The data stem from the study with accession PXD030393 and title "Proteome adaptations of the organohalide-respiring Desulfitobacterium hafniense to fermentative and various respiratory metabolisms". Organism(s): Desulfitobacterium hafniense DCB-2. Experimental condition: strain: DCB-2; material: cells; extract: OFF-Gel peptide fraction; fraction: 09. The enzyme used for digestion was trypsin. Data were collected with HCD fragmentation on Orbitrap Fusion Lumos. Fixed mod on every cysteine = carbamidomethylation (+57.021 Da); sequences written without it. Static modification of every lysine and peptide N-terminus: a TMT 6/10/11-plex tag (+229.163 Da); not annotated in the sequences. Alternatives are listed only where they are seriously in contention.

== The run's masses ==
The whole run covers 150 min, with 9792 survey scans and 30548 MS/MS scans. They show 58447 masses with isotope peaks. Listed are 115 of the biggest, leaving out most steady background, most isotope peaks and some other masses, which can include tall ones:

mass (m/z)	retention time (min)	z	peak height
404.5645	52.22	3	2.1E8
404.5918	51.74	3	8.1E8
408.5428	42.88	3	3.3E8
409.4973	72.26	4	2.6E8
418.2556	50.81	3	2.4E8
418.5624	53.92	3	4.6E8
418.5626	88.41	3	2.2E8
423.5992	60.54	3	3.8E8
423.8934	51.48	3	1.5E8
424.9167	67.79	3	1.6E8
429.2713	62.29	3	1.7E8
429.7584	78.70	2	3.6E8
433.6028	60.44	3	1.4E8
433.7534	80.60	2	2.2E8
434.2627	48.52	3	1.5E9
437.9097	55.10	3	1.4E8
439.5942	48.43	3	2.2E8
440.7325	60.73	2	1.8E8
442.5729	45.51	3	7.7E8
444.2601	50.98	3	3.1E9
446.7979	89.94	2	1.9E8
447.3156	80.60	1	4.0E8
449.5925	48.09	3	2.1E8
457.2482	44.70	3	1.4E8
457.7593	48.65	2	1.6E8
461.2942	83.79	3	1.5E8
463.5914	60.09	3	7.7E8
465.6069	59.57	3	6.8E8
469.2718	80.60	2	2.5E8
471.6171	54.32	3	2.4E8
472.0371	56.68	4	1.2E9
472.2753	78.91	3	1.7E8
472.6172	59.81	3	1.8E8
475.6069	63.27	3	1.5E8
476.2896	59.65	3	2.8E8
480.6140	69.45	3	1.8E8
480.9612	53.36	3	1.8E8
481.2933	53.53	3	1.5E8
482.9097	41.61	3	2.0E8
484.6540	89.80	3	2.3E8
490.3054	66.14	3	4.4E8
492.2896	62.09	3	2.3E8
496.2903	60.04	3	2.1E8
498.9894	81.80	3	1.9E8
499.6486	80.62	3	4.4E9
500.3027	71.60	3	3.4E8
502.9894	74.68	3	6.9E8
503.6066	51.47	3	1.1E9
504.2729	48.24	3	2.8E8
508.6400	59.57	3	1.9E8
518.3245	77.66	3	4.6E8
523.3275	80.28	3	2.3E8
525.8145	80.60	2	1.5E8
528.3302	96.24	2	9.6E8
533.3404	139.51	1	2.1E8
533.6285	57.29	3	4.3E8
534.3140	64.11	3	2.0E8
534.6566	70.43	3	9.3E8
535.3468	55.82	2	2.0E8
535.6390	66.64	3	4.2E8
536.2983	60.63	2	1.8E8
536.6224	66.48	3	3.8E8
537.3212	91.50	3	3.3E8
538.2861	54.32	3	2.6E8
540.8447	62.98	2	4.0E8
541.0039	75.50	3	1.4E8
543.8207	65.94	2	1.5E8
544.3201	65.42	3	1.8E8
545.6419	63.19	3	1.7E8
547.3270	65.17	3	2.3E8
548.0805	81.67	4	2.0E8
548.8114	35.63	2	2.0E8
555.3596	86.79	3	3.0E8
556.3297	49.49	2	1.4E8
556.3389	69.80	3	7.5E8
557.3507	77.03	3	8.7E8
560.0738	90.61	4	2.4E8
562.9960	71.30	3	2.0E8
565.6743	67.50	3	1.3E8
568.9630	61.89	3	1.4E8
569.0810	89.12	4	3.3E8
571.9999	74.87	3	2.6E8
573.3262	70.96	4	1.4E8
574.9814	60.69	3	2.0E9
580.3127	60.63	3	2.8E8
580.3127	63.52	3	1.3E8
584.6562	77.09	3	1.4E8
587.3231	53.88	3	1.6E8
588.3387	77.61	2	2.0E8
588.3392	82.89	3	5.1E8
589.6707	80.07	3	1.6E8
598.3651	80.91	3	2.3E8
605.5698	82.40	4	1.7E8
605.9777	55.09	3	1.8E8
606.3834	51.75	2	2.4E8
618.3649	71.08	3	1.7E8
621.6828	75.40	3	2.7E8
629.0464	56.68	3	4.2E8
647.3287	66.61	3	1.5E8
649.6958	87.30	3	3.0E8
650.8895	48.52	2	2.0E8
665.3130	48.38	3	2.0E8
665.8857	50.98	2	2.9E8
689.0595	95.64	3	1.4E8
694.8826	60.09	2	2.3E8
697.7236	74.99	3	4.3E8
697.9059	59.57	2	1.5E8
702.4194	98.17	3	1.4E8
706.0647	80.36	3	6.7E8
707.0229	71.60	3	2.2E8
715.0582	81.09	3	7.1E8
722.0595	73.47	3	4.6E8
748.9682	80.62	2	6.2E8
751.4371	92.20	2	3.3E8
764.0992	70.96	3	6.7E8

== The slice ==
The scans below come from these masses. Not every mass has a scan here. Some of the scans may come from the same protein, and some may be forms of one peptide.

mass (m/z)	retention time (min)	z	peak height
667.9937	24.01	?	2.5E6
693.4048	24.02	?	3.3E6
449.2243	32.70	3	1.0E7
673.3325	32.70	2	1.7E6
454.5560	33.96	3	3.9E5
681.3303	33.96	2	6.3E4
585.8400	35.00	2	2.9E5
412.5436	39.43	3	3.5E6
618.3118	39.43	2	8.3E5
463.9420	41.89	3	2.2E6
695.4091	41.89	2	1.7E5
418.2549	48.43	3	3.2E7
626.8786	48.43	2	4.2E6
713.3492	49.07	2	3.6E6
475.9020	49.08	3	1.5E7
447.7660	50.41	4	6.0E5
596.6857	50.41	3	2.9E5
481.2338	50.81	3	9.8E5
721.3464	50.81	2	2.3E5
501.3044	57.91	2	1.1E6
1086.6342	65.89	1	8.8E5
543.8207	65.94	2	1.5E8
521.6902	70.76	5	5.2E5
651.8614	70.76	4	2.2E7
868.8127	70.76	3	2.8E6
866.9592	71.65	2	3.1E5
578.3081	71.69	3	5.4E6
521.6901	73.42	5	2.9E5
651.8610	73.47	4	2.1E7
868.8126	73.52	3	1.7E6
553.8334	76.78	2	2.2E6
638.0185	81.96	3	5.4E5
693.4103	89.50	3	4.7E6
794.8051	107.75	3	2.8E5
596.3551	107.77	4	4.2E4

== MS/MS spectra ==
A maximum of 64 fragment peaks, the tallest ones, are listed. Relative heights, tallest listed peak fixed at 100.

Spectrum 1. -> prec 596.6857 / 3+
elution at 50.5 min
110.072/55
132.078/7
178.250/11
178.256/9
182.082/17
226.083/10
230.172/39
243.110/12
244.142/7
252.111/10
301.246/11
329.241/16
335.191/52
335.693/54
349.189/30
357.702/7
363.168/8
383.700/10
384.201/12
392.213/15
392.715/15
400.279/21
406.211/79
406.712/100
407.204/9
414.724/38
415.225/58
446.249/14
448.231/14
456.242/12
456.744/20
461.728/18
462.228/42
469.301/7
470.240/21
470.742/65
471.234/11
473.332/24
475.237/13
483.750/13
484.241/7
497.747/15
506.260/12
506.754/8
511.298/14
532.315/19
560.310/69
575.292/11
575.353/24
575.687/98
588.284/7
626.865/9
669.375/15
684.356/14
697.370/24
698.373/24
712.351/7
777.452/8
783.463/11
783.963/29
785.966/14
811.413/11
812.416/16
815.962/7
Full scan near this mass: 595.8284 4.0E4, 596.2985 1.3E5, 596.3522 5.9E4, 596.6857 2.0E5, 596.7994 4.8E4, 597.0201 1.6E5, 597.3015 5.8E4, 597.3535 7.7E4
Peptide call: not identified

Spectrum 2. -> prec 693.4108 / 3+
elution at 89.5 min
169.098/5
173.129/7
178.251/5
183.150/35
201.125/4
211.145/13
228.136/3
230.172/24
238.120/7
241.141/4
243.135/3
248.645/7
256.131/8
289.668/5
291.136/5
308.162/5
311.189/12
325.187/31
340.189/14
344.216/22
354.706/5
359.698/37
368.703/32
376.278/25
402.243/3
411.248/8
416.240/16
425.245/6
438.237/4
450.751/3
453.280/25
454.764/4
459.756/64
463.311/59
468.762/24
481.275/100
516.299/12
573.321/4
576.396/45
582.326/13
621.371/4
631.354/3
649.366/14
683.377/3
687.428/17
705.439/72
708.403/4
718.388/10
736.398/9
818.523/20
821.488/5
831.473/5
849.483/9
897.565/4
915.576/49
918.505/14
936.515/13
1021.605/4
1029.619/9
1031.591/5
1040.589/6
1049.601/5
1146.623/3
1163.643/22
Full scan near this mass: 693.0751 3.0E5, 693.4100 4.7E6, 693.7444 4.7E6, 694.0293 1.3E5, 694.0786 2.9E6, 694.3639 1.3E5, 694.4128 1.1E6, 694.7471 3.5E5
Peptide call: NHPASLSLNPIELSK (confident)
Peak labels: 376.278 y1+ +K, 463.311 y2+ +S, 576.396 y3+ +L, 705.439 y4+ +E, 818.523 y5+ +I, 915.576 y6+ +P, 1029.619 y7+ +N, 344.216 b1+ +N, 481.275 b2+ +H, 241.141 b2++, 289.668 b3++ +P, 649.366 b4+ +A, 325.187 b4++, 736.398 b5+ +S, 368.703 b5++, 849.483 b6+ +L, 425.245 b6++, 936.515 b7+ +S, 468.762 b7++, 1049.601 b8+ +L, 1163.643 b9+ +N, 582.326 b9++, 687.428 y4-H2O+, 897.565 y6-H2O+, 631.354 b4-H2O+, 718.388 b5-H2O+, 359.698 b5-H2O++, 831.473 b6-H2O+, 416.240 b6-H2O++, 918.505 b7-H2O+, 459.756 b7-H2O++, 1031.591 b8-H2O+, 516.299 b8-H2O++, 1146.623 b9-NH3+, 573.321 b9-H2O++, 453.280 a2+, 621.371 a4+, 708.403 a5+, 821.488 a6+, 1021.605 a8+, 169.098 int. PA, 173.129 int. SL-CO, 183.150 int. PI-CO, 201.125 int. SL, 211.145 int. PI, 228.136 int. LN, 238.120 int. PAS-H2O, 243.135 int. IE, 256.131 int. PAS, 340.189 int. PIE, 230.172 whole tag

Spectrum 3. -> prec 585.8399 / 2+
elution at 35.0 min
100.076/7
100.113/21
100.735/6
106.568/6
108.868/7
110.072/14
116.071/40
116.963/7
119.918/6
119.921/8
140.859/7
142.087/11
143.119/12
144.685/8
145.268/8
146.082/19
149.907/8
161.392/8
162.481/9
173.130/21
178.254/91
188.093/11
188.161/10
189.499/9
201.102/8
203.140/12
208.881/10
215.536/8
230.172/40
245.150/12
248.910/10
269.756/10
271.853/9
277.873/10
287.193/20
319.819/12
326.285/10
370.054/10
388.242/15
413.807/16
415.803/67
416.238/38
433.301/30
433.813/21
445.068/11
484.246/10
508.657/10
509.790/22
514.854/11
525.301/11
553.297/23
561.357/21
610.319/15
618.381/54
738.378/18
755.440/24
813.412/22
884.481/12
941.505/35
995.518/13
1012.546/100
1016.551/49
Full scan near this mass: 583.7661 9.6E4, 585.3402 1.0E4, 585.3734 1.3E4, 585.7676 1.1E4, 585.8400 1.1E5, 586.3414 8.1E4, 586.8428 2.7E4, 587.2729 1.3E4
Peptide call: GEHGQGK (confident)
Peak labels: 433.301 y2+ +GK, 561.357 y3+ +Q, 618.381 y4+ +G, 755.440 y5+ +H, 884.481 y6+ +E, 287.193 b1+ +G, 416.238 b2+ +E, 553.297 b3+ +H, 610.319 b4+ +G, 738.378 b5+ +Q, 388.242 a2+, 525.301 a3+, 110.072 H immonium, 230.172 whole tag

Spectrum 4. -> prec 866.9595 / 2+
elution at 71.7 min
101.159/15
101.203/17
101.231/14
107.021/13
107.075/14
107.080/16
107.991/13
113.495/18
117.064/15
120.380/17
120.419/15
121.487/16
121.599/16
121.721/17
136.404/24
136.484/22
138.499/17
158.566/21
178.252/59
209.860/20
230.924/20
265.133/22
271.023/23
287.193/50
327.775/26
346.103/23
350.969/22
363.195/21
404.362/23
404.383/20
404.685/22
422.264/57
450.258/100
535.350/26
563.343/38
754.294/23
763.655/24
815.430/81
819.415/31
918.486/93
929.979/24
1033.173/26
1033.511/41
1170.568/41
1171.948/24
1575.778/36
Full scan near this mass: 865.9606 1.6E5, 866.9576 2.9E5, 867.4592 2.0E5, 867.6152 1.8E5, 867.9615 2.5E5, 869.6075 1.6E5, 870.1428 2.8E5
Peptide call: GYIHDVGGPTANFR (fairly confident)
Peak labels: 819.415 y8+, 918.486 y9+ +V, 1033.511 y10+ +D, 1170.568 y11+ +H, 287.193 b1+ +G, 450.258 b2+ +Y, 563.343 b3+ +I, 815.430 b5+ +HD, 422.264 a2+, 535.350 a3+

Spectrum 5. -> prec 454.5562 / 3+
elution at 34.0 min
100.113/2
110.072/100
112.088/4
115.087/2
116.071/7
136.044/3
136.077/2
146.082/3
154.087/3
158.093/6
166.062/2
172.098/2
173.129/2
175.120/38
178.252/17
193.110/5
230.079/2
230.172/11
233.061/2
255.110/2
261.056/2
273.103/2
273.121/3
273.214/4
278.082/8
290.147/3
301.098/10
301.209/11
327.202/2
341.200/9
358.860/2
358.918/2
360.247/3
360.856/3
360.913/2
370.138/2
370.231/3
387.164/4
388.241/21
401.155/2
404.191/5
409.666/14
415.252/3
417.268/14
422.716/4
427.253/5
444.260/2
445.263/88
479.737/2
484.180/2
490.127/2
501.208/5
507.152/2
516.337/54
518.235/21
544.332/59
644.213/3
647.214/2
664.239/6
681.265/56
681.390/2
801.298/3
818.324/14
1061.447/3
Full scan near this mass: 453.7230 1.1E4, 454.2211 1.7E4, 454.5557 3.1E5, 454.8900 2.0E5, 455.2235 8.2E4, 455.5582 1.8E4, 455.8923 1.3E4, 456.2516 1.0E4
Peptide call: ASGVHM[Dioxidation]NNDR (fairly confident)
Peak labels: 175.120 y1+ +R, 290.147 y2+ +D, 404.191 y3+ +N, 518.235 y4+ +N, 681.265 y5+ +M[Dioxidation], 818.324 y6+ +H, 409.666 y6++, 1061.447 y9+ +SGV, 301.209 b1+ +A, 388.241 b2+ +S, 445.263 b3+ +G, 544.332 b4+ +V, 681.390 b5+ +H, 341.200 b5++, 422.716 b6++ +M[Dioxidation], 479.737 b7++ +N, 158.093 y1-NH3+, 273.121 y2-NH3+, 387.164 y3-NH3+, 501.208 y4-NH3+, 664.239 y5-NH3+, 801.298 y6-NH3+, 401.155 y6-NH3++, 370.231 b2-H2O+, 427.253 b3-H2O+, 273.214 a1+, 360.247 a2+, 417.268 a3+, 516.337 a4+, 230.079 int. ND, 273.103 int. HM[Dioxidation]-CO, 278.082 int. M[Dioxidation]N, 301.098 int. HM[Dioxidation], 507.152 int. M[Dioxidation]NND, 110.072 H immonium, 112.088 R-NH3 immonium, 230.172 whole tag

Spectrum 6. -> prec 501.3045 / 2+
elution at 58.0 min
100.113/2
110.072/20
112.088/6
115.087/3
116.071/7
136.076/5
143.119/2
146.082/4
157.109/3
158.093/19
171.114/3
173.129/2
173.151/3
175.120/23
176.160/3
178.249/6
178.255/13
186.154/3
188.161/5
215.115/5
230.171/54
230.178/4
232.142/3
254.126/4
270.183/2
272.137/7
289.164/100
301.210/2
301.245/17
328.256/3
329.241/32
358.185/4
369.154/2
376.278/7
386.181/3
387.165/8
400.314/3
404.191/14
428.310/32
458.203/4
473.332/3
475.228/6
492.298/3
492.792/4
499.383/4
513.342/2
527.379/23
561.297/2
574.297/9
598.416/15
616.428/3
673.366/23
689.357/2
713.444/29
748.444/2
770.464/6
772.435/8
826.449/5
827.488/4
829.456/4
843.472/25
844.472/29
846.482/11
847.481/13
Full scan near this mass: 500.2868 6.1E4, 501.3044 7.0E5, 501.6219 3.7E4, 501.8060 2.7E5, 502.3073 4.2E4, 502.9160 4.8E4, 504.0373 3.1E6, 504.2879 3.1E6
Peptide call: VVVAN[Deamidated]GGR (confident)
Peak labels: 175.120 y1+ +R, 232.142 y2+ +G, 289.164 y3+ +G, 404.191 y4+ +N[Deamidated], 475.228 y5+ +A, 574.297 y6+ +V, 673.366 y7+ +V, 329.241 b1+ +V, 428.310 b2+ +V, 527.379 b3+ +V, 598.416 b4+ +A, 713.444 b5+ +N[Deamidated], 770.464 b6+ +G, 827.488 b7+ +G, 157.109 y1-H2O+, 158.093 y1-NH3+, 215.115 y2-NH3+, 272.137 y3-NH3+, 386.181 y4-H2O+, 387.165 y4-NH3+, 458.203 y5-NH3+, 301.245 a1+, 400.314 a2+, 499.383 a3+, 492.298 prec-H2O++, 492.792 prec-NH3++, 143.119 int. VA-CO, 171.114 int. VA, 270.183 int. VVA, 112.088 R-NH3 immonium, 230.171 whole tag

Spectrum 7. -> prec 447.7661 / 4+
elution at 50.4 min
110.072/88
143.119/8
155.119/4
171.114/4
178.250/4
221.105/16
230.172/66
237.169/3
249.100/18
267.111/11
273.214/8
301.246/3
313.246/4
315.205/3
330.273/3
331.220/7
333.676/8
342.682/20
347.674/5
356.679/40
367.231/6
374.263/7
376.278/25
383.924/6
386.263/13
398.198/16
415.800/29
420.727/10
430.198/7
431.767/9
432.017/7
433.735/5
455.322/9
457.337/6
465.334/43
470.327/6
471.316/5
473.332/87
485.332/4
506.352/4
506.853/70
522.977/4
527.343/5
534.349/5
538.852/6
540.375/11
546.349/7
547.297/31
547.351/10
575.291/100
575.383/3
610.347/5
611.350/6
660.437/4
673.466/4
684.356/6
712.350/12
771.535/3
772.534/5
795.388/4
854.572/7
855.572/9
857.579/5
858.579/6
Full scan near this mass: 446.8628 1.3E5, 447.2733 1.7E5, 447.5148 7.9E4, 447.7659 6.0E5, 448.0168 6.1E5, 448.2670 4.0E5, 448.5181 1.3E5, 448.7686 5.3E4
Peptide call: TDEHM[Oxidation]VKPK (confident)
Peak labels: 376.278 y1+ +K, 473.332 y2+ +P, 237.169 y2++, 415.800 y3++ +K, 465.334 y4++ +V, 538.852 y5++ +M[Oxidation], 331.220 b1+ +T, 575.291 b3+ +DE, 712.350 b4+ +H, 356.679 b4++, 430.198 b5++ +M[Oxidation], 455.322 y2-H2O+, 506.853 y5-CH4SO++, 347.674 b4-H2O++, 795.388 b5-CH4SO+, 547.297 a3+, 684.356 a4+, 431.767 prec-CH4SO++++, 249.100 int. EH-H2O, 267.111 int. EH, 457.337 int. VK, 110.072 H immonium, 230.172 whole tag, 432.017 prec-CH4SO++++ isotope

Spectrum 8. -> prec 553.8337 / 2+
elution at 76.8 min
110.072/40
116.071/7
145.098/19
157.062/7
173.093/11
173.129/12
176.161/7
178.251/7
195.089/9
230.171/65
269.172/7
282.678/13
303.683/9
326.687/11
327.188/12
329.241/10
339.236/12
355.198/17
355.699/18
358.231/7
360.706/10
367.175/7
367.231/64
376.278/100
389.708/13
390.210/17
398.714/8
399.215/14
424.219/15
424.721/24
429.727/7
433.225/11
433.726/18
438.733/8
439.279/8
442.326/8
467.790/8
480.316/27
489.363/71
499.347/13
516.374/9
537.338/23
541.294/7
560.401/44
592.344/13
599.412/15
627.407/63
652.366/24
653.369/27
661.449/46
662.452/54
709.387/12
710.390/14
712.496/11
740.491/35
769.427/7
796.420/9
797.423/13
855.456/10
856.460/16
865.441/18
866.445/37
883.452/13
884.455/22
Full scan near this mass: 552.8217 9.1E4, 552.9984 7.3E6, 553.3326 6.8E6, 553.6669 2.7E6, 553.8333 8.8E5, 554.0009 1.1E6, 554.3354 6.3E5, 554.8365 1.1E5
Peptide call: VLGQLHGGP (confident)
Peak labels: 116.071 y1+ +P, 173.093 y2+ +G, 367.175 y4+ +HG, 329.241 b1+ +V, 442.326 b2+ +L, 499.347 b3+ +G, 627.407 b4+ +Q, 740.491 b5+ +L, 439.279 b6++ +H, 467.790 b7++ +G, 599.412 a4+, 712.496 a5+, 110.072 H immonium, 230.171 whole tag

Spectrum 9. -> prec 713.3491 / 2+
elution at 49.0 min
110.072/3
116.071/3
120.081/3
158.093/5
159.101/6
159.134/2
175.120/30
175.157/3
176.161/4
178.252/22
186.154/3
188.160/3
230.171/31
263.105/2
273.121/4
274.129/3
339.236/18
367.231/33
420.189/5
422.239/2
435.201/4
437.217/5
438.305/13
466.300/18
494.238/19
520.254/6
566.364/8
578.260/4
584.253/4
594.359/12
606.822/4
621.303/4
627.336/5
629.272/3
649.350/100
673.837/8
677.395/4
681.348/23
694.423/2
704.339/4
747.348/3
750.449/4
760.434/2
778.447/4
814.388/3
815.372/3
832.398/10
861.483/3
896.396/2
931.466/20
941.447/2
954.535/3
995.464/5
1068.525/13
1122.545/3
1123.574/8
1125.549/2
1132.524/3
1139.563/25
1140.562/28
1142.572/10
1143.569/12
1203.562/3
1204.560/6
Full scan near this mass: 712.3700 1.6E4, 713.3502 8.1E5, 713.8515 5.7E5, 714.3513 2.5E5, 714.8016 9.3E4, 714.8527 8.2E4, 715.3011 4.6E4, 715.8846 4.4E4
Peptide call: HVQM[Oxidation]TM[Oxidation]FDR (confident)
Peak labels: 175.120 y1+ +R, 437.217 y3+ +FD, 584.253 y4+ +M[Oxidation], 367.231 b1+ +H, 466.300 b2+ +V, 594.359 b3+ +Q, 158.093 y1-NH3+, 273.121 y2-NH3+, 420.189 y3-NH3+, 520.254 y4-CH4SO+, 621.303 y5-CH4SO+, 896.396 y7-CH4SO+, 995.464 y8-CH4SO+, 677.395 b4-CH4SO+, 778.447 b5-CH4SO+, 339.236 a1+, 438.305 a2+, 566.364 a3+, 681.348 prec-CH4SO++, 704.339 prec-H2O++, 110.072 H immonium, 120.081 F immonium, 230.171 whole tag

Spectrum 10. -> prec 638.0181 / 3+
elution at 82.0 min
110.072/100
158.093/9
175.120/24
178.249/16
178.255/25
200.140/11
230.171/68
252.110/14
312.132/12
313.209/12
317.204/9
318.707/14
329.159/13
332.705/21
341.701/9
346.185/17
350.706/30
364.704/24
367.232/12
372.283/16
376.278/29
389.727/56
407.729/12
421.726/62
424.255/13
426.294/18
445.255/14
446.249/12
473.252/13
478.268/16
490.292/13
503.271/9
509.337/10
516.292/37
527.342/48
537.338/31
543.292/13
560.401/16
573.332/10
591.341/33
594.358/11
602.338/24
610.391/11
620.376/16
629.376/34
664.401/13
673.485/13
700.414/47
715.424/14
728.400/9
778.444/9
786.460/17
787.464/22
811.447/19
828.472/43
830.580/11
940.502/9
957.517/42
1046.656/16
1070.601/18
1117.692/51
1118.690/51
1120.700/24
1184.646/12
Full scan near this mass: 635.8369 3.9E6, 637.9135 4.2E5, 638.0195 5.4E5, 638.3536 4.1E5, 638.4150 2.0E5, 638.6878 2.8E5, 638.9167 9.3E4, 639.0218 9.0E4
Peptide call: M[Oxidation]ITHNLEQALAVGNR (confident)
Peak labels: 175.120 y1+ +R, 346.185 y3+ +GN, 445.255 y4+ +V, 516.292 y5+ +A, 629.376 y6+ +L, 700.414 y7+ +A, 350.706 y7++, 828.472 y8+ +Q, 957.517 y9+ +E, 1070.601 y10+ +L, 1184.646 y11+ +N, 490.292 b2+ +M[Oxidation]I, 591.341 b3+ +T, 728.400 b4+ +H, 364.704 b4++, 421.726 b5++ +N, 478.268 b6++ +L, 158.093 y1-NH3+, 329.159 y3-NH3+, 811.447 y8-NH3+, 426.294 b2-CH4SO+, 527.342 b3-CH4SO+, 573.332 b3-H2O+, 664.401 b4-CH4SO+, 778.444 b5-CH4SO+, 252.110 int. HN, 110.072 H immonium, 230.171 whole tag

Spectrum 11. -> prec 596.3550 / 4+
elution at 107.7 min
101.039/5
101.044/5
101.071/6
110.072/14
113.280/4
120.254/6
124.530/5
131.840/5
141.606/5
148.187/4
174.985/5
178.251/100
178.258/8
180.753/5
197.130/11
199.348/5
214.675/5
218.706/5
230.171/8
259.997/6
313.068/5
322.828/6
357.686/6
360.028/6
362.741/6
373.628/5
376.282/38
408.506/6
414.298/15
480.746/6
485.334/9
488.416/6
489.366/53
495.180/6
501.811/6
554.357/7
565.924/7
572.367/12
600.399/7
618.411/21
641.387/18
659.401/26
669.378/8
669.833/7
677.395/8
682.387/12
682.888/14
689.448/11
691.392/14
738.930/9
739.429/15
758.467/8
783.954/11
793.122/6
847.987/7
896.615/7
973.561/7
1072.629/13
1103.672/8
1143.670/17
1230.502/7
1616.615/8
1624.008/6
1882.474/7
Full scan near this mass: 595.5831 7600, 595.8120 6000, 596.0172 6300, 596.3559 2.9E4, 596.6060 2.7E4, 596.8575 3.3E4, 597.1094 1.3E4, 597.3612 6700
Peptide call: AIASSVQSVAHTIAQAELK (confident)
Peak labels: 376.282 y1+ +K, 489.366 y2+ +L, 618.411 y3+ +E, 689.448 y4+ +A, 414.298 b2+ +AI, 485.334 b3+ +A, 572.367 b4+ +S, 659.401 b5+ +S, 758.467 b6+ +V, 973.561 b8+ +QS, 1072.629 b9+ +V, 1143.670 b10+ +A, 691.392 b12++ +HT, 600.399 y3-H2O+, 554.357 b4-H2O+, 641.387 b5-H2O+, 682.387 b12-H2O++, 682.888 b12-NH3++, 738.930 b13-H2O++, 739.429 b13-NH3++, 101.071 Q immonium, 110.072 H immonium, 230.171 whole tag

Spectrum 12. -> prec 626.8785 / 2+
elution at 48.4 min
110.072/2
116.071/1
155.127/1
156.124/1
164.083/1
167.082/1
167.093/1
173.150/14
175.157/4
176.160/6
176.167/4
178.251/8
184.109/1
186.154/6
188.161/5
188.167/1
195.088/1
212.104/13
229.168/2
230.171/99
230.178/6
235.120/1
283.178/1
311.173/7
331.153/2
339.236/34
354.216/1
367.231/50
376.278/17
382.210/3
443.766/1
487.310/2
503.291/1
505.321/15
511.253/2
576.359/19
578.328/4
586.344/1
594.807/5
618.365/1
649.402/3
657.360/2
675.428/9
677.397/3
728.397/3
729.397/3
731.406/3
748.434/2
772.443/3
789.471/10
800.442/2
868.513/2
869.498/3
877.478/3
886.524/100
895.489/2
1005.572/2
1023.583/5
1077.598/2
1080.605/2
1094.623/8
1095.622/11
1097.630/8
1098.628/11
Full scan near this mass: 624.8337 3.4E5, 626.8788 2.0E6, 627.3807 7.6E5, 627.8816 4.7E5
Peptide call: HPNVAEK (confident)
Peak labels: 376.278 y1+ +K, 505.321 y2+ +E, 576.359 y3+ +A, 675.428 y4+ +V, 789.471 y5+ +N, 886.524 y6+ +P, 443.766 y6++, 367.231 b1+ +H, 578.328 b3+ +PN, 677.397 b4+ +V, 748.434 b5+ +A, 877.478 b6+ +E, 487.310 y2-H2O+, 772.443 y5-NH3+, 868.513 y6-H2O+, 869.498 y6-NH3+, 731.406 b5-NH3+, 339.236 a1+, 649.402 a4+, 618.365 prec-NH3++, 184.109 int. PN-CO, 212.104 int. PN, 311.173 int. PNV, 382.210 int. PNVA, 511.253 int. PNVAE, 110.072 H immonium, 230.171 whole tag

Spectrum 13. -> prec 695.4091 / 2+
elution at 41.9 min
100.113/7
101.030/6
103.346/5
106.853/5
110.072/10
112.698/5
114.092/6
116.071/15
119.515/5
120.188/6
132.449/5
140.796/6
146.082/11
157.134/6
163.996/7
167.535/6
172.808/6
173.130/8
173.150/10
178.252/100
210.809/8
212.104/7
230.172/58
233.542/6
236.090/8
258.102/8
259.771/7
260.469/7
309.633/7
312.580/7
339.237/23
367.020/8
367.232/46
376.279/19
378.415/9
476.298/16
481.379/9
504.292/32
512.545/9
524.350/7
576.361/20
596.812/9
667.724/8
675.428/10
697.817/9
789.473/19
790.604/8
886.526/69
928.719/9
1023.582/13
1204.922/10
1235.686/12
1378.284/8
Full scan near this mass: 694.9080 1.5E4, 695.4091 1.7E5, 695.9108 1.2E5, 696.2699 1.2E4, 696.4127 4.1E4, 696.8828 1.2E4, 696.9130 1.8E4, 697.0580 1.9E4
Compared with scan 12, this peptide measures about 137.06 Da heavier. The peaks in common include scan 12's b1+, y1+, y3+, y4+, y5+ and y6+.
Peptide call: HHPNVAEK (confident)
Peak labels: 376.279 y1+ +K, 576.361 y3+ +AE, 675.428 y4+ +V, 789.473 y5+ +N, 886.526 y6+ +P, 1023.582 y7+ +H, 367.232 b1+ +H, 504.292 b2+ +H, 339.237 a1+, 476.298 a2+, 110.072 H immonium, 230.172 whole tag

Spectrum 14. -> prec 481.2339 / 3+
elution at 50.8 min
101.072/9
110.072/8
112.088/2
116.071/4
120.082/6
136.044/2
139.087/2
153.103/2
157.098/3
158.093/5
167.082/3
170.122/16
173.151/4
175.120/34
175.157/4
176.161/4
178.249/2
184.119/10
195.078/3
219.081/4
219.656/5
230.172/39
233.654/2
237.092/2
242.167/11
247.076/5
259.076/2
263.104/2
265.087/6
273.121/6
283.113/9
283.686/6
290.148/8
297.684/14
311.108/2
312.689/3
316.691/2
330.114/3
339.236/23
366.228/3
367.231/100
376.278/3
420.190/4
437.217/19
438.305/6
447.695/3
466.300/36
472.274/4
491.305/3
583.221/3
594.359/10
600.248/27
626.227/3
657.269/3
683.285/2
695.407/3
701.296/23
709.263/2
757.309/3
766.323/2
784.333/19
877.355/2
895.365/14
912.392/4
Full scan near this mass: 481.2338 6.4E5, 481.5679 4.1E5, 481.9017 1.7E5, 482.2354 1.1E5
Against scan 9, the neutral mass is about 16.00 Da heavier. Recurring here: scan 9's b1+, b2+, b3+, y1+ and y3+. Shifted by that mass: that scan's y4+ to 600.248.
Peptide call: HVQM[Oxidation]TM[Dioxidation]FDR (fairly confident)
Peak labels: 175.120 y1+ +R, 290.148 y2+ +D, 437.217 y3+ +F, 600.248 y4+ +M[Dioxidation], 701.296 y5+ +T, 367.231 b1+ +H, 184.119 b1++, 466.300 b2+ +V, 233.654 b2++, 594.359 b3+ +Q, 297.684 b3++, 158.093 y1-NH3+, 273.121 y2-NH3+, 420.190 y3-NH3+, 583.221 y4-NH3+, 683.285 y5-H2O+, 784.333 y6-CH4SO+, 912.392 y7-CH4SO+, 339.236 a1+, 438.305 a2+, 237.092 int. TM[Dioxidation]-CO, 247.076 int. TM[Dioxidation]-H2O, 263.104 int. FD, 265.087 int. TM[Dioxidation], 283.113 int. M[Dioxidation]F-CO, 311.108 int. M[Dioxidation]F, 101.072 Q immonium, 110.072 H immonium, 112.088 R-NH3 immonium, 120.082 F immonium, 230.172 whole tag

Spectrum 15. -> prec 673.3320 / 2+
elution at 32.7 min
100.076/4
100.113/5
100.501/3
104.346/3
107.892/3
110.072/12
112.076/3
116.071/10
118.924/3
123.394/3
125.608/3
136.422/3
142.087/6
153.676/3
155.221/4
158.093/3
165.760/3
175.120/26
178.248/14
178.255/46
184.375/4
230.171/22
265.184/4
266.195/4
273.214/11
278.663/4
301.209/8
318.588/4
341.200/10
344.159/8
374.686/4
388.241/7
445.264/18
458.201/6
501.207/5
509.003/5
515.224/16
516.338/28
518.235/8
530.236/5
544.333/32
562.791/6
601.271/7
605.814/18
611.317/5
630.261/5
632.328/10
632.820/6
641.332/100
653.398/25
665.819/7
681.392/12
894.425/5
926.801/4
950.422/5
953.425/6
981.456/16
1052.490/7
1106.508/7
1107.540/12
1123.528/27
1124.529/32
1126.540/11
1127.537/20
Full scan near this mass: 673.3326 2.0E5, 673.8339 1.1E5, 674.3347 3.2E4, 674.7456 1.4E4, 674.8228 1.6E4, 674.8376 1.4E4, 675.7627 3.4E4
Against scan 5, this peptide measures about 16.00 Da lighter. Shared peaks include scan 5's b1+, b2+, b3+, b4+, b5+, b5++, y1+ and y4+.
Peptide call: ASGVHM[Oxidation]NNDR (confident)
Peak labels: 175.120 y1+ +R, 518.235 y4+ +NND, 301.209 b1+ +A, 388.241 b2+ +S, 445.264 b3+ +G, 544.333 b4+ +V, 681.392 b5+ +H, 341.200 b5++, 158.093 y1-NH3+, 501.207 y4-NH3+, 601.271 y5-CH4SO+, 894.425 y8-CH4SO+, 981.456 y9-CH4SO+, 1107.540 b9-CH4SO+, 273.214 a1+, 516.338 a4+, 653.398 a5+, 641.332 prec-CH4SO++, 110.072 H immonium, 230.171 whole tag

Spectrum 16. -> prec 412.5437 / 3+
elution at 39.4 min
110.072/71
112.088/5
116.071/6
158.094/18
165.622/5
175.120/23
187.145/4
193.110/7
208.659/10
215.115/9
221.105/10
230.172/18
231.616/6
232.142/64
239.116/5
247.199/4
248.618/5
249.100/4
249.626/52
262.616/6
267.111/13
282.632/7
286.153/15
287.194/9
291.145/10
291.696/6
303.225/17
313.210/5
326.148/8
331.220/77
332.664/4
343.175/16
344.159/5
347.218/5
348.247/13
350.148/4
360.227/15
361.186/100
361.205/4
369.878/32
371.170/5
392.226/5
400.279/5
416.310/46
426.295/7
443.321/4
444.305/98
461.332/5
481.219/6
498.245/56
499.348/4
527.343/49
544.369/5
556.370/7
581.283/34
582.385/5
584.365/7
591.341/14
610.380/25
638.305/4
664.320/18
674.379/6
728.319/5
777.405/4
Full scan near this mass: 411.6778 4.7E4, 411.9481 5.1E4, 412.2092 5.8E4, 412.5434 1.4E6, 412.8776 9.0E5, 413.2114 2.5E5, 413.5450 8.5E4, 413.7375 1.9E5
Peptide call: TIM[Oxidation]M[Oxidation]HEGR (confident)
Peak labels: 175.120 y1+ +R, 232.142 y2+ +G, 361.186 y3+ +E, 498.245 y4+ +H, 249.626 y4++, 331.220 b1+ +T, 444.305 b2+ +I, 591.341 b3+ +M[Oxidation], 158.094 y1-NH3+, 215.115 y2-NH3+, 343.175 y3-H2O+, 344.159 y3-NH3+, 481.219 y4-NH3+, 581.283 y5-CH4SO+, 728.319 y6-CH4SO+, 426.295 b2-H2O+, 527.343 b3-CH4SO+, 674.379 b4-CH4SO+, 303.225 a1+, 416.310 a2+, 239.116 int. HE-CO, 249.100 int. HE-H2O, 267.111 int. HE, 110.072 H immonium, 112.088 R-NH3 immonium, 230.172 whole tag

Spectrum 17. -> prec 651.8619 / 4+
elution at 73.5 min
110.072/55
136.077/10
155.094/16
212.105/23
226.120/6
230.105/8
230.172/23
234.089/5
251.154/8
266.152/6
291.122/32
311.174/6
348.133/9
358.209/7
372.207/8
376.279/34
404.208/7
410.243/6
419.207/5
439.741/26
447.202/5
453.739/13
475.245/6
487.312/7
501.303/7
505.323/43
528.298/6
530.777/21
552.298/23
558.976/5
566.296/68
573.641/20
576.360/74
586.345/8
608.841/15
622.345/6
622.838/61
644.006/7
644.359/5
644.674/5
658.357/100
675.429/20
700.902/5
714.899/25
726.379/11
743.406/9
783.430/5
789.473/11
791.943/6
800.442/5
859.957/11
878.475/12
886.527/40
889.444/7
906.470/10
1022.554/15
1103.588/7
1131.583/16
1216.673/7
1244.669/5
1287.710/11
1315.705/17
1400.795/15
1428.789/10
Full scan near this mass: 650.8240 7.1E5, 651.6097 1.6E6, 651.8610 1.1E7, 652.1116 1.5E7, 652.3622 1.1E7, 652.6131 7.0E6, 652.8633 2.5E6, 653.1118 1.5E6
Relative to scan 13, the neutral mass is about 1214.61 Da heavier. Recurring here: that scan's y1+, y3+, y4+, y5+ and y6+.
Peptide call: RDQNYPGAIAIHH[Oxidation]PNVAEK (fairly confident); RDQNYPGAIAIH[Oxidation]HPNVAEK (doubtful)
Peak labels (first sequence): 376.279 y1+ +K, 505.323 y2+ +E, 576.360 y3+ +A, 675.429 y4+ +V, 789.473 y5+ +N, 886.527 y6+ +P, 501.303 b2+ +RD, 251.154 b2++, 743.406 b4+ +QN, 372.207 b4++, 906.470 b5+ +Y, 453.739 b5++, 530.777 b7++ +PG, 1131.583 b8+ +A, 566.296 b8++, 1244.669 b9+ +I, 622.838 b9++, 1315.705 b10+ +A, 658.357 b10++, 1428.789 b11+ +I, 714.899 b11++, 783.430 b12++ +H, 859.957 b13++ +H[Oxidation], 573.641 b13+++, 644.006 b15+++ +PN, 487.312 y2-H2O+, 1022.554 y7-NH3+, 726.379 b4-NH3+, 889.444 b5-NH3+, 878.475 a5+, 1103.588 a8+, 1216.673 a9+, 1287.710 a10+, 1400.795 a11+, 212.105 int. PN, 226.120 int. PGA, 291.122 int. HH[Oxidation], 311.174 int. PNV, 404.208 int. IHH[Oxidation], 410.243 int. PGAIA, 475.245 int. AIHH[Oxidation], 110.072 H immonium, 136.077 Y immonium, 230.172 whole tag

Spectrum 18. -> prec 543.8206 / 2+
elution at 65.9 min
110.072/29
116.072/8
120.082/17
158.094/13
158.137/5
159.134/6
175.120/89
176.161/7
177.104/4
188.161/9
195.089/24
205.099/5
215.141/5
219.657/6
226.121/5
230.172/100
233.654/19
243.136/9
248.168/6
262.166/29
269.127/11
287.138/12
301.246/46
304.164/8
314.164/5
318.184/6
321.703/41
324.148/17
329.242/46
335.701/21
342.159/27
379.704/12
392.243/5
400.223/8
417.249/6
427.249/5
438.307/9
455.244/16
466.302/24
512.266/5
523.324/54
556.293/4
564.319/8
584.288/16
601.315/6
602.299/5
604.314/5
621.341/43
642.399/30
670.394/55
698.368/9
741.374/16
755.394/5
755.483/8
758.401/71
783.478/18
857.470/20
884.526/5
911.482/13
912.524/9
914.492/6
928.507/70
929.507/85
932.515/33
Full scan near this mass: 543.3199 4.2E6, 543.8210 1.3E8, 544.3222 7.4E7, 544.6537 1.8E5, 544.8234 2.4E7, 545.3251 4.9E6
Peptide call: VHGFLER (confident)
Peak labels: 175.120 y1+ +R, 304.164 y2+ +E, 417.249 y3+ +L, 564.319 y4+ +F, 621.341 y5+ +G, 758.401 y6+ +H, 379.704 y6++, 329.242 b1+ +V, 466.302 b2+ +H, 523.324 b3+ +G, 670.394 b4+ +F, 335.701 b4++, 783.478 b5+ +L, 392.243 b5++, 912.524 b6+ +E, 158.094 y1-NH3+, 287.138 y2-NH3+, 400.223 y3-NH3+, 604.314 y5-NH3+, 741.374 y6-NH3+, 301.246 a1+, 438.307 a2+, 642.399 a4+, 755.483 a5+, 884.526 a6+, 177.104 int. GF-CO, 195.089 int. HG, 205.099 int. GF, 215.141 int. LE-CO, 243.136 int. LE, 318.184 int. GFL, 342.159 int. HGF, 455.244 int. HGFL, 110.072 H immonium, 120.082 F immonium, 230.172 whole tag

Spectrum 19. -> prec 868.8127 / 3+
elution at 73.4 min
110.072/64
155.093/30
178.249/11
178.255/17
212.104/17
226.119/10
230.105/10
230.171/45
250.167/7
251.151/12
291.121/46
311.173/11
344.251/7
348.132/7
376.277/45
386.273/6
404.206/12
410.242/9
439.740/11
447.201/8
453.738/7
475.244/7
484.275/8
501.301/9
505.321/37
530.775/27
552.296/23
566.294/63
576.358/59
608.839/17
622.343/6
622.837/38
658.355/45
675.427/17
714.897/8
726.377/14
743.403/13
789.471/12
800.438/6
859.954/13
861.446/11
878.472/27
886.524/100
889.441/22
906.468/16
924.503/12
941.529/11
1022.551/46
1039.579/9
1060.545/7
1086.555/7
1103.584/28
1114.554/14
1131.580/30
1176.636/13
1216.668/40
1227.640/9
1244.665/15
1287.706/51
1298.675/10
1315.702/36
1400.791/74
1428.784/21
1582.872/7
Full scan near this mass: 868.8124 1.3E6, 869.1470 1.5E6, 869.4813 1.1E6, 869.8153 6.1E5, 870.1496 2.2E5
The same neutral mass as scan 17, in a different charge state and at about the same time. Shared peaks include scan 17's b11++, b13++, y1+, y2+, y3+, y4+, y5+ and y6+.
Peptide call: RDQNYPGAIAIHH[Oxidation]PNVAEK (fairly confident); RDQNYPGAIAIH[Oxidation]HPNVAEK (doubtful)
Peak labels (first sequence): 376.277 y1+ +K, 505.321 y2+ +E, 576.358 y3+ +A, 675.427 y4+ +V, 789.471 y5+ +N, 886.524 y6+ +P, 1039.579 y7+ +H[Oxidation], 1176.636 y8+ +H, 386.273 b1+ +R, 501.301 b2+ +D, 251.151 b2++, 743.403 b4+ +QN, 906.468 b5+ +Y, 453.738 b5++, 1060.545 b7+ +PG, 530.775 b7++, 1131.580 b8+ +A, 566.294 b8++, 1244.665 b9+ +I, 622.837 b9++, 1315.702 b10+ +A, 658.355 b10++, 1428.784 b11+ +I, 714.897 b11++, 859.954 b13++ +HH[Oxidation], 1022.551 y7-NH3+, 484.275 b2-NH3+, 726.377 b4-NH3+, 889.441 b5-NH3+, 1114.554 b8-NH3+, 1227.640 b9-NH3+, 1298.675 b10-NH3+, 878.472 a5+, 1103.584 a8+, 1216.668 a9+, 1287.706 a10+, 1400.791 a11+, 212.104 int. PN, 226.119 int. PGA, 291.121 int. HH[Oxidation], 311.173 int. PNV, 404.206 int. IHH[Oxidation], 410.242 int. PGAIA, 475.244 int. AIHH[Oxidation], 110.072 H immonium, 230.171 whole tag

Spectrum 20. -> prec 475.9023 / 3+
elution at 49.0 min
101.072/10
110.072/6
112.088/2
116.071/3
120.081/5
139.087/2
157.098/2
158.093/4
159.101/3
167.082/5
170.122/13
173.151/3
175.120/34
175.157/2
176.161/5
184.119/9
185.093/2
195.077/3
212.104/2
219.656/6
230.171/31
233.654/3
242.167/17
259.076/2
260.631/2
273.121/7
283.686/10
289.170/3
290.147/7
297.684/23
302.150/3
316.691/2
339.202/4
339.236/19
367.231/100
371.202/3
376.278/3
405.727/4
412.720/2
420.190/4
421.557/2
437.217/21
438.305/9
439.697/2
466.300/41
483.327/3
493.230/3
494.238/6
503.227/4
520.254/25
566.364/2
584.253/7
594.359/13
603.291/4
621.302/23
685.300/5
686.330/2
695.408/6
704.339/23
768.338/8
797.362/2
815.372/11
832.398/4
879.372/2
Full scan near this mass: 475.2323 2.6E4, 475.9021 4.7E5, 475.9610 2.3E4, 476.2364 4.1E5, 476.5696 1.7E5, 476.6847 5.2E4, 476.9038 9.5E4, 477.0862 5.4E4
The same neutral mass as scan 9, in a different charge state and at about the same time. Recurring here: scan 9's b1+, b2+, b3+, y1+, y3+ and y4+.
Peptide call: HVQM[Oxidation]TM[Oxidation]FDR (confident)
Peak labels: 175.120 y1+ +R, 290.147 y2+ +D, 437.217 y3+ +F, 584.253 y4+ +M[Oxidation], 685.300 y5+ +T, 367.231 b1+ +H, 184.119 b1++, 466.300 b2+ +V, 233.654 b2++, 594.359 b3+ +Q, 297.684 b3++, 371.202 b4++ +M[Oxidation], 158.093 y1-NH3+, 273.121 y2-NH3+, 420.190 y3-NH3+, 520.254 y4-CH4SO+, 621.302 y5-CH4SO+, 768.338 y6-CH4SO+, 289.170 b3-NH3++, 412.720 b5-H2O++, 339.236 a1+, 438.305 a2+, 566.364 a3+, 101.072 Q immonium, 110.072 H immonium, 112.088 R-NH3 immonium, 120.081 F immonium, 230.171 whole tag

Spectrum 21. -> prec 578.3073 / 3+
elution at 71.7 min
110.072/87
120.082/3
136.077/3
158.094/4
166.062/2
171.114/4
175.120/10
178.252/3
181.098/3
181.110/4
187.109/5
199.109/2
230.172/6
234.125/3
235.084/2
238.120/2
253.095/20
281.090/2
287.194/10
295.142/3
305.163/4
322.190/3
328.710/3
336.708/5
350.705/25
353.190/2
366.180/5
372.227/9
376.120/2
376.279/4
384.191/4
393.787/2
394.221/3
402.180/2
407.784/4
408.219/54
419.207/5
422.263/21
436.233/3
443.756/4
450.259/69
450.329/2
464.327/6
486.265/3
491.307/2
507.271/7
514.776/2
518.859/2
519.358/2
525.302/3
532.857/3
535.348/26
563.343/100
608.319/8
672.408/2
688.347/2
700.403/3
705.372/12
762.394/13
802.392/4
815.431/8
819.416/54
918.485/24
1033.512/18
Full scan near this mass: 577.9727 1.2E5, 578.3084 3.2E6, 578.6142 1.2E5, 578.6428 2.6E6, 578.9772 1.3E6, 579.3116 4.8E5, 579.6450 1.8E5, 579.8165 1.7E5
The same neutral mass as scan 4, at another charge and at about the same time. Shared peaks include that scan's b1+, b2+, b3+, b5+, y8+, y9+ and y10+.
Peptide call: GYIHDVGGPTANFR (confident)
Peak labels: 175.120 y1+ +R, 322.190 y2+ +F, 436.233 y3+ +N, 507.271 y4+ +A, 608.319 y5+ +T, 705.372 y6+ +P, 353.190 y6++, 762.394 y7+ +G, 819.416 y8+ +G, 918.485 y9+ +V, 1033.512 y10+ +D, 287.194 b1+ +G, 450.259 b2+ +Y, 563.343 b3+ +I, 700.403 b4+ +H, 350.705 b4++, 815.431 b5+ +D, 408.219 b5++, 486.265 b7++ +VG, 514.776 b8++ +G, 158.094 y1-NH3+, 305.163 y2-NH3+, 419.207 y3-NH3+, 688.347 y6-NH3+, 802.392 y8-NH3+, 422.263 a2+, 535.348 a3+, 672.408 a4+, 171.114 int. PT-CO, 181.098 int. PT-H2O, 199.109 int. PT, 253.095 int. HD, 366.180 int. IHD, 384.191 int. PTAN, 110.072 H immonium, 120.082 F immonium, 136.077 Y immonium, 230.172 whole tag

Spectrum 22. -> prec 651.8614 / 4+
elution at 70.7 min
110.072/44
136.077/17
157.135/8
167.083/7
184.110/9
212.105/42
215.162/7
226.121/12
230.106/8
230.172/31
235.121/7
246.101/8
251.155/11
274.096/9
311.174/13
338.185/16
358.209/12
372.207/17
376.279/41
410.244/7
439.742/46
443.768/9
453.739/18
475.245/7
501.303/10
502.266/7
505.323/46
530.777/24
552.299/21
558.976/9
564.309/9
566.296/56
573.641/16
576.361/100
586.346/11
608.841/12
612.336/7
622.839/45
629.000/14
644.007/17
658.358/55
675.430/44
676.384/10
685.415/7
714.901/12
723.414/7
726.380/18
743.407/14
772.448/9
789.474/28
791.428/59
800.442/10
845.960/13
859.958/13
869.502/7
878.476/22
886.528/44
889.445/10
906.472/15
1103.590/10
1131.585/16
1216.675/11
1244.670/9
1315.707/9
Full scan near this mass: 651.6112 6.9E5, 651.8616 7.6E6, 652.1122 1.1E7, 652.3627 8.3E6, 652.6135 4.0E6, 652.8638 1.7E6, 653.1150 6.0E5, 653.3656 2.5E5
The same neutral mass as scan 19, in a different charge state, but 3 min earlier. A modification may sit on another residue here, which would move the fragments between the two sites. Shared peaks include scan 19's b11++, b13++, y1+, y2+, y3+, y4+, y5+ and y6+.
Peptide call: RDQNYPGAIAIH[Oxidation]HPNVAEK (fairly confident)
Peak labels: 376.279 y1+ +K, 505.323 y2+ +E, 576.361 y3+ +A, 675.430 y4+ +V, 789.474 y5+ +N, 886.528 y6+ +P, 443.768 y6++, 501.303 b2+ +RD, 251.155 b2++, 743.407 b4+ +QN, 372.207 b4++, 906.472 b5+ +Y, 453.739 b5++, 502.266 b6++ +P, 530.777 b7++ +G, 1131.585 b8+ +A, 566.296 b8++, 1244.670 b9+ +I, 622.839 b9++, 1315.707 b10+ +A, 658.358 b10++, 714.901 b11++ +I, 791.428 b12++ +H[Oxidation], 859.958 b13++ +H, 573.641 b13+++, 644.007 b15+++ +PN, 772.448 y5-NH3+, 869.502 y6-NH3+, 612.336 b3-NH3+, 726.380 b4-NH3+, 889.445 b5-NH3+, 878.476 a5+, 1103.590 a8+, 1216.675 a9+, 184.110 int. PN-CO, 212.105 int. PN, 226.121 int. PGA, 235.121 int. HP, 311.174 int. PNV, 338.185 int. AIH[Oxidation], 410.244 int. PGAIA, 475.245 int. AIH[Oxidation]H, 110.072 H immonium, 136.077 Y immonium, 230.172 whole tag

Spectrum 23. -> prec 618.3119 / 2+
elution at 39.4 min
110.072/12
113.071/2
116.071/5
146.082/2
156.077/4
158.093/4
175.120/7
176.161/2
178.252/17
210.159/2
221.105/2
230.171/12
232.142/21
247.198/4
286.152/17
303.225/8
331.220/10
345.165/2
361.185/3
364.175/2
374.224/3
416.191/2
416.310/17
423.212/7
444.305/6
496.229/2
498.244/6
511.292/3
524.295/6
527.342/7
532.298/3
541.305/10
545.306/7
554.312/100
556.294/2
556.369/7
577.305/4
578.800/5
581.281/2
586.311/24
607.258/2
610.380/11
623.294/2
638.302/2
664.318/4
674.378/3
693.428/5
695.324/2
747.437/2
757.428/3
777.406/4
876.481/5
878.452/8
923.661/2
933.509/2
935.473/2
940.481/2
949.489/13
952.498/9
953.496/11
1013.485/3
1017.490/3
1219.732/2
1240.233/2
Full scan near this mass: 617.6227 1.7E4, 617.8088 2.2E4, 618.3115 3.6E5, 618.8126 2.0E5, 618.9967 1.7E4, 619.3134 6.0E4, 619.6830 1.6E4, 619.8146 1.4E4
The same neutral mass as scan 16, at another charge and at about the same time. Shared peaks include that scan's b1+, b2+, y1+, y2+, y3+ and y4+.
Peptide call: TIM[Oxidation]M[Oxidation]HEGR (confident)
Peak labels: 175.120 y1+ +R, 232.142 y2+ +G, 361.185 y3+ +E, 498.244 y4+ +H, 331.220 b1+ +T, 444.305 b2+ +I, 158.093 y1-NH3+, 581.281 y5-CH4SO+, 527.342 b3-CH4SO+, 674.378 b4-CH4SO+, 940.481 b6-CH4SO+, 303.225 a1+, 416.310 a2+, 586.311 prec-CH4SO++, 110.072 H immonium, 230.171 whole tag

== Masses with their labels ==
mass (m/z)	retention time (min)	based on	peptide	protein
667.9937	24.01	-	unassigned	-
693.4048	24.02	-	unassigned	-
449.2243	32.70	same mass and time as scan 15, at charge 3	ASGVHM[Oxidation]NNDR	ABC transporter related (B8FXD5)
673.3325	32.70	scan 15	ASGVHM[Oxidation]NNDR	ABC transporter related (B8FXD5)
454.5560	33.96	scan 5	ASGVHM[Dioxidation]NNDR	ABC transporter related (B8FXD5)
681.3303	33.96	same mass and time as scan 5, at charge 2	ASGVHM[Dioxidation]NNDR	ABC transporter related (B8FXD5)
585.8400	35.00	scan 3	GEHGQGK	obg
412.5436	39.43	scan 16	TIM[Oxidation]M[Oxidation]HEGR	ABC transporter related (B8FXD5)
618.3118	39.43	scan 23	TIM[Oxidation]M[Oxidation]HEGR	ABC transporter related (B8FXD5)
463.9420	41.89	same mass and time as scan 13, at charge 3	HHPNVAEK	Protease 1 (P15636) of Achromobacter lyticus, a contaminant
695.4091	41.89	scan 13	HHPNVAEK	Protease 1 (P15636) of Achromobacter lyticus, a contaminant
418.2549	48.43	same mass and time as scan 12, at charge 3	HPNVAEK	Protease 1 (P15636) of Achromobacter lyticus, a contaminant
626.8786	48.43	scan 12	HPNVAEK	Protease 1 (P15636) of Achromobacter lyticus, a contaminant
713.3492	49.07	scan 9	HVQM[Oxidation]TM[Oxidation]FDR	obg
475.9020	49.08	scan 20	HVQM[Oxidation]TM[Oxidation]FDR	obg
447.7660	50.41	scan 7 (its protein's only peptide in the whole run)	TDEHM[Oxidation]VKPK	Threonine aldolase (B8FZR7) (rests on one peptide)
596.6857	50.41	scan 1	unassigned	-
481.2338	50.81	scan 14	HVQM[Oxidation]TM[Dioxidation]FDR	obg
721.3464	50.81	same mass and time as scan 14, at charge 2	HVQM[Oxidation]TM[Dioxidation]FDR	obg
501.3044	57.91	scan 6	VVVAN[Deamidated]GGR	obg
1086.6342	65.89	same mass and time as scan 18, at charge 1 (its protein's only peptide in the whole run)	VHGFLER	rpmH (rests on one peptide)
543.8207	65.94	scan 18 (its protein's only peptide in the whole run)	VHGFLER	rpmH (rests on one peptide)
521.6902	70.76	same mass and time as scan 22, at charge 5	RDQNYPGAIAIH[Oxidation]HPNVAEK	Protease 1 (P15636) of Achromobacter lyticus, a contaminant
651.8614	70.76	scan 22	RDQNYPGAIAIH[Oxidation]HPNVAEK	Protease 1 (P15636) of Achromobacter lyticus, a contaminant
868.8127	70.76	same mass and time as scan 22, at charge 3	RDQNYPGAIAIH[Oxidation]HPNVAEK	Protease 1 (P15636) of Achromobacter lyticus, a contaminant
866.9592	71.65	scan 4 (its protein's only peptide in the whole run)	GYIHDVGGPTANFR	Radical SAM domain protein (B8G088) (rests on one peptide)
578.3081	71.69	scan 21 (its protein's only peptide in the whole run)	GYIHDVGGPTANFR	Radical SAM domain protein (B8G088) (rests on one peptide)
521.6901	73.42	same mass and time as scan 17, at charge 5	RDQNYPGAIAIHH[Oxidation]PNVAEK (site uncertain)	Protease 1 (P15636) of Achromobacter lyticus, a contaminant
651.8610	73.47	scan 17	RDQNYPGAIAIHH[Oxidation]PNVAEK (site uncertain)	Protease 1 (P15636) of Achromobacter lyticus, a contaminant
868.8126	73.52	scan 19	RDQNYPGAIAIHH[Oxidation]PNVAEK (site uncertain)	Protease 1 (P15636) of Achromobacter lyticus, a contaminant
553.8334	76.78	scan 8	VLGQLHGGP	Protease 1 (P15636) of Achromobacter lyticus, a contaminant
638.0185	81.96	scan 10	M[Oxidation]ITHNLEQALAVGNR	ABC transporter related (B8FXD5)
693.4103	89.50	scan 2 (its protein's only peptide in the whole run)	NHPASLSLNPIELSK	PAS modulated sigma54 specific transcriptional regulator, Fis family (B8FQL8) (rests on one peptide)
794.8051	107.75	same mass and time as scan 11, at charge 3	AIASSVQSVAHTIAQAELK	FMN-binding domain protein (B8FW16)
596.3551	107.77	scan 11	AIASSVQSVAHTIAQAELK	FMN-binding domain protein (B8FW16)

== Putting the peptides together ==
- Scans 3, 6, 9, 14 and 20: 3 peptides of GTPase Obg (obg, B8FUR9). These scans cover residues 69-75, 114-121 and 374-382 of its 424 residues.
- Scans 5, 10, 15, 16 and 23: 3 peptides of ABC transporter related (Dhaf_2830, B8FXD5). These scans cover residues 204-226 and 251-260 of its 267 residues.
- Scans 8, 12, 13, 17, 19 and 22: 4 peptides of Protease 1 (P15636, Achromobacter lyticus), a common contaminant. These scans cover residues 342-360 and 410-418 of its 653 residues.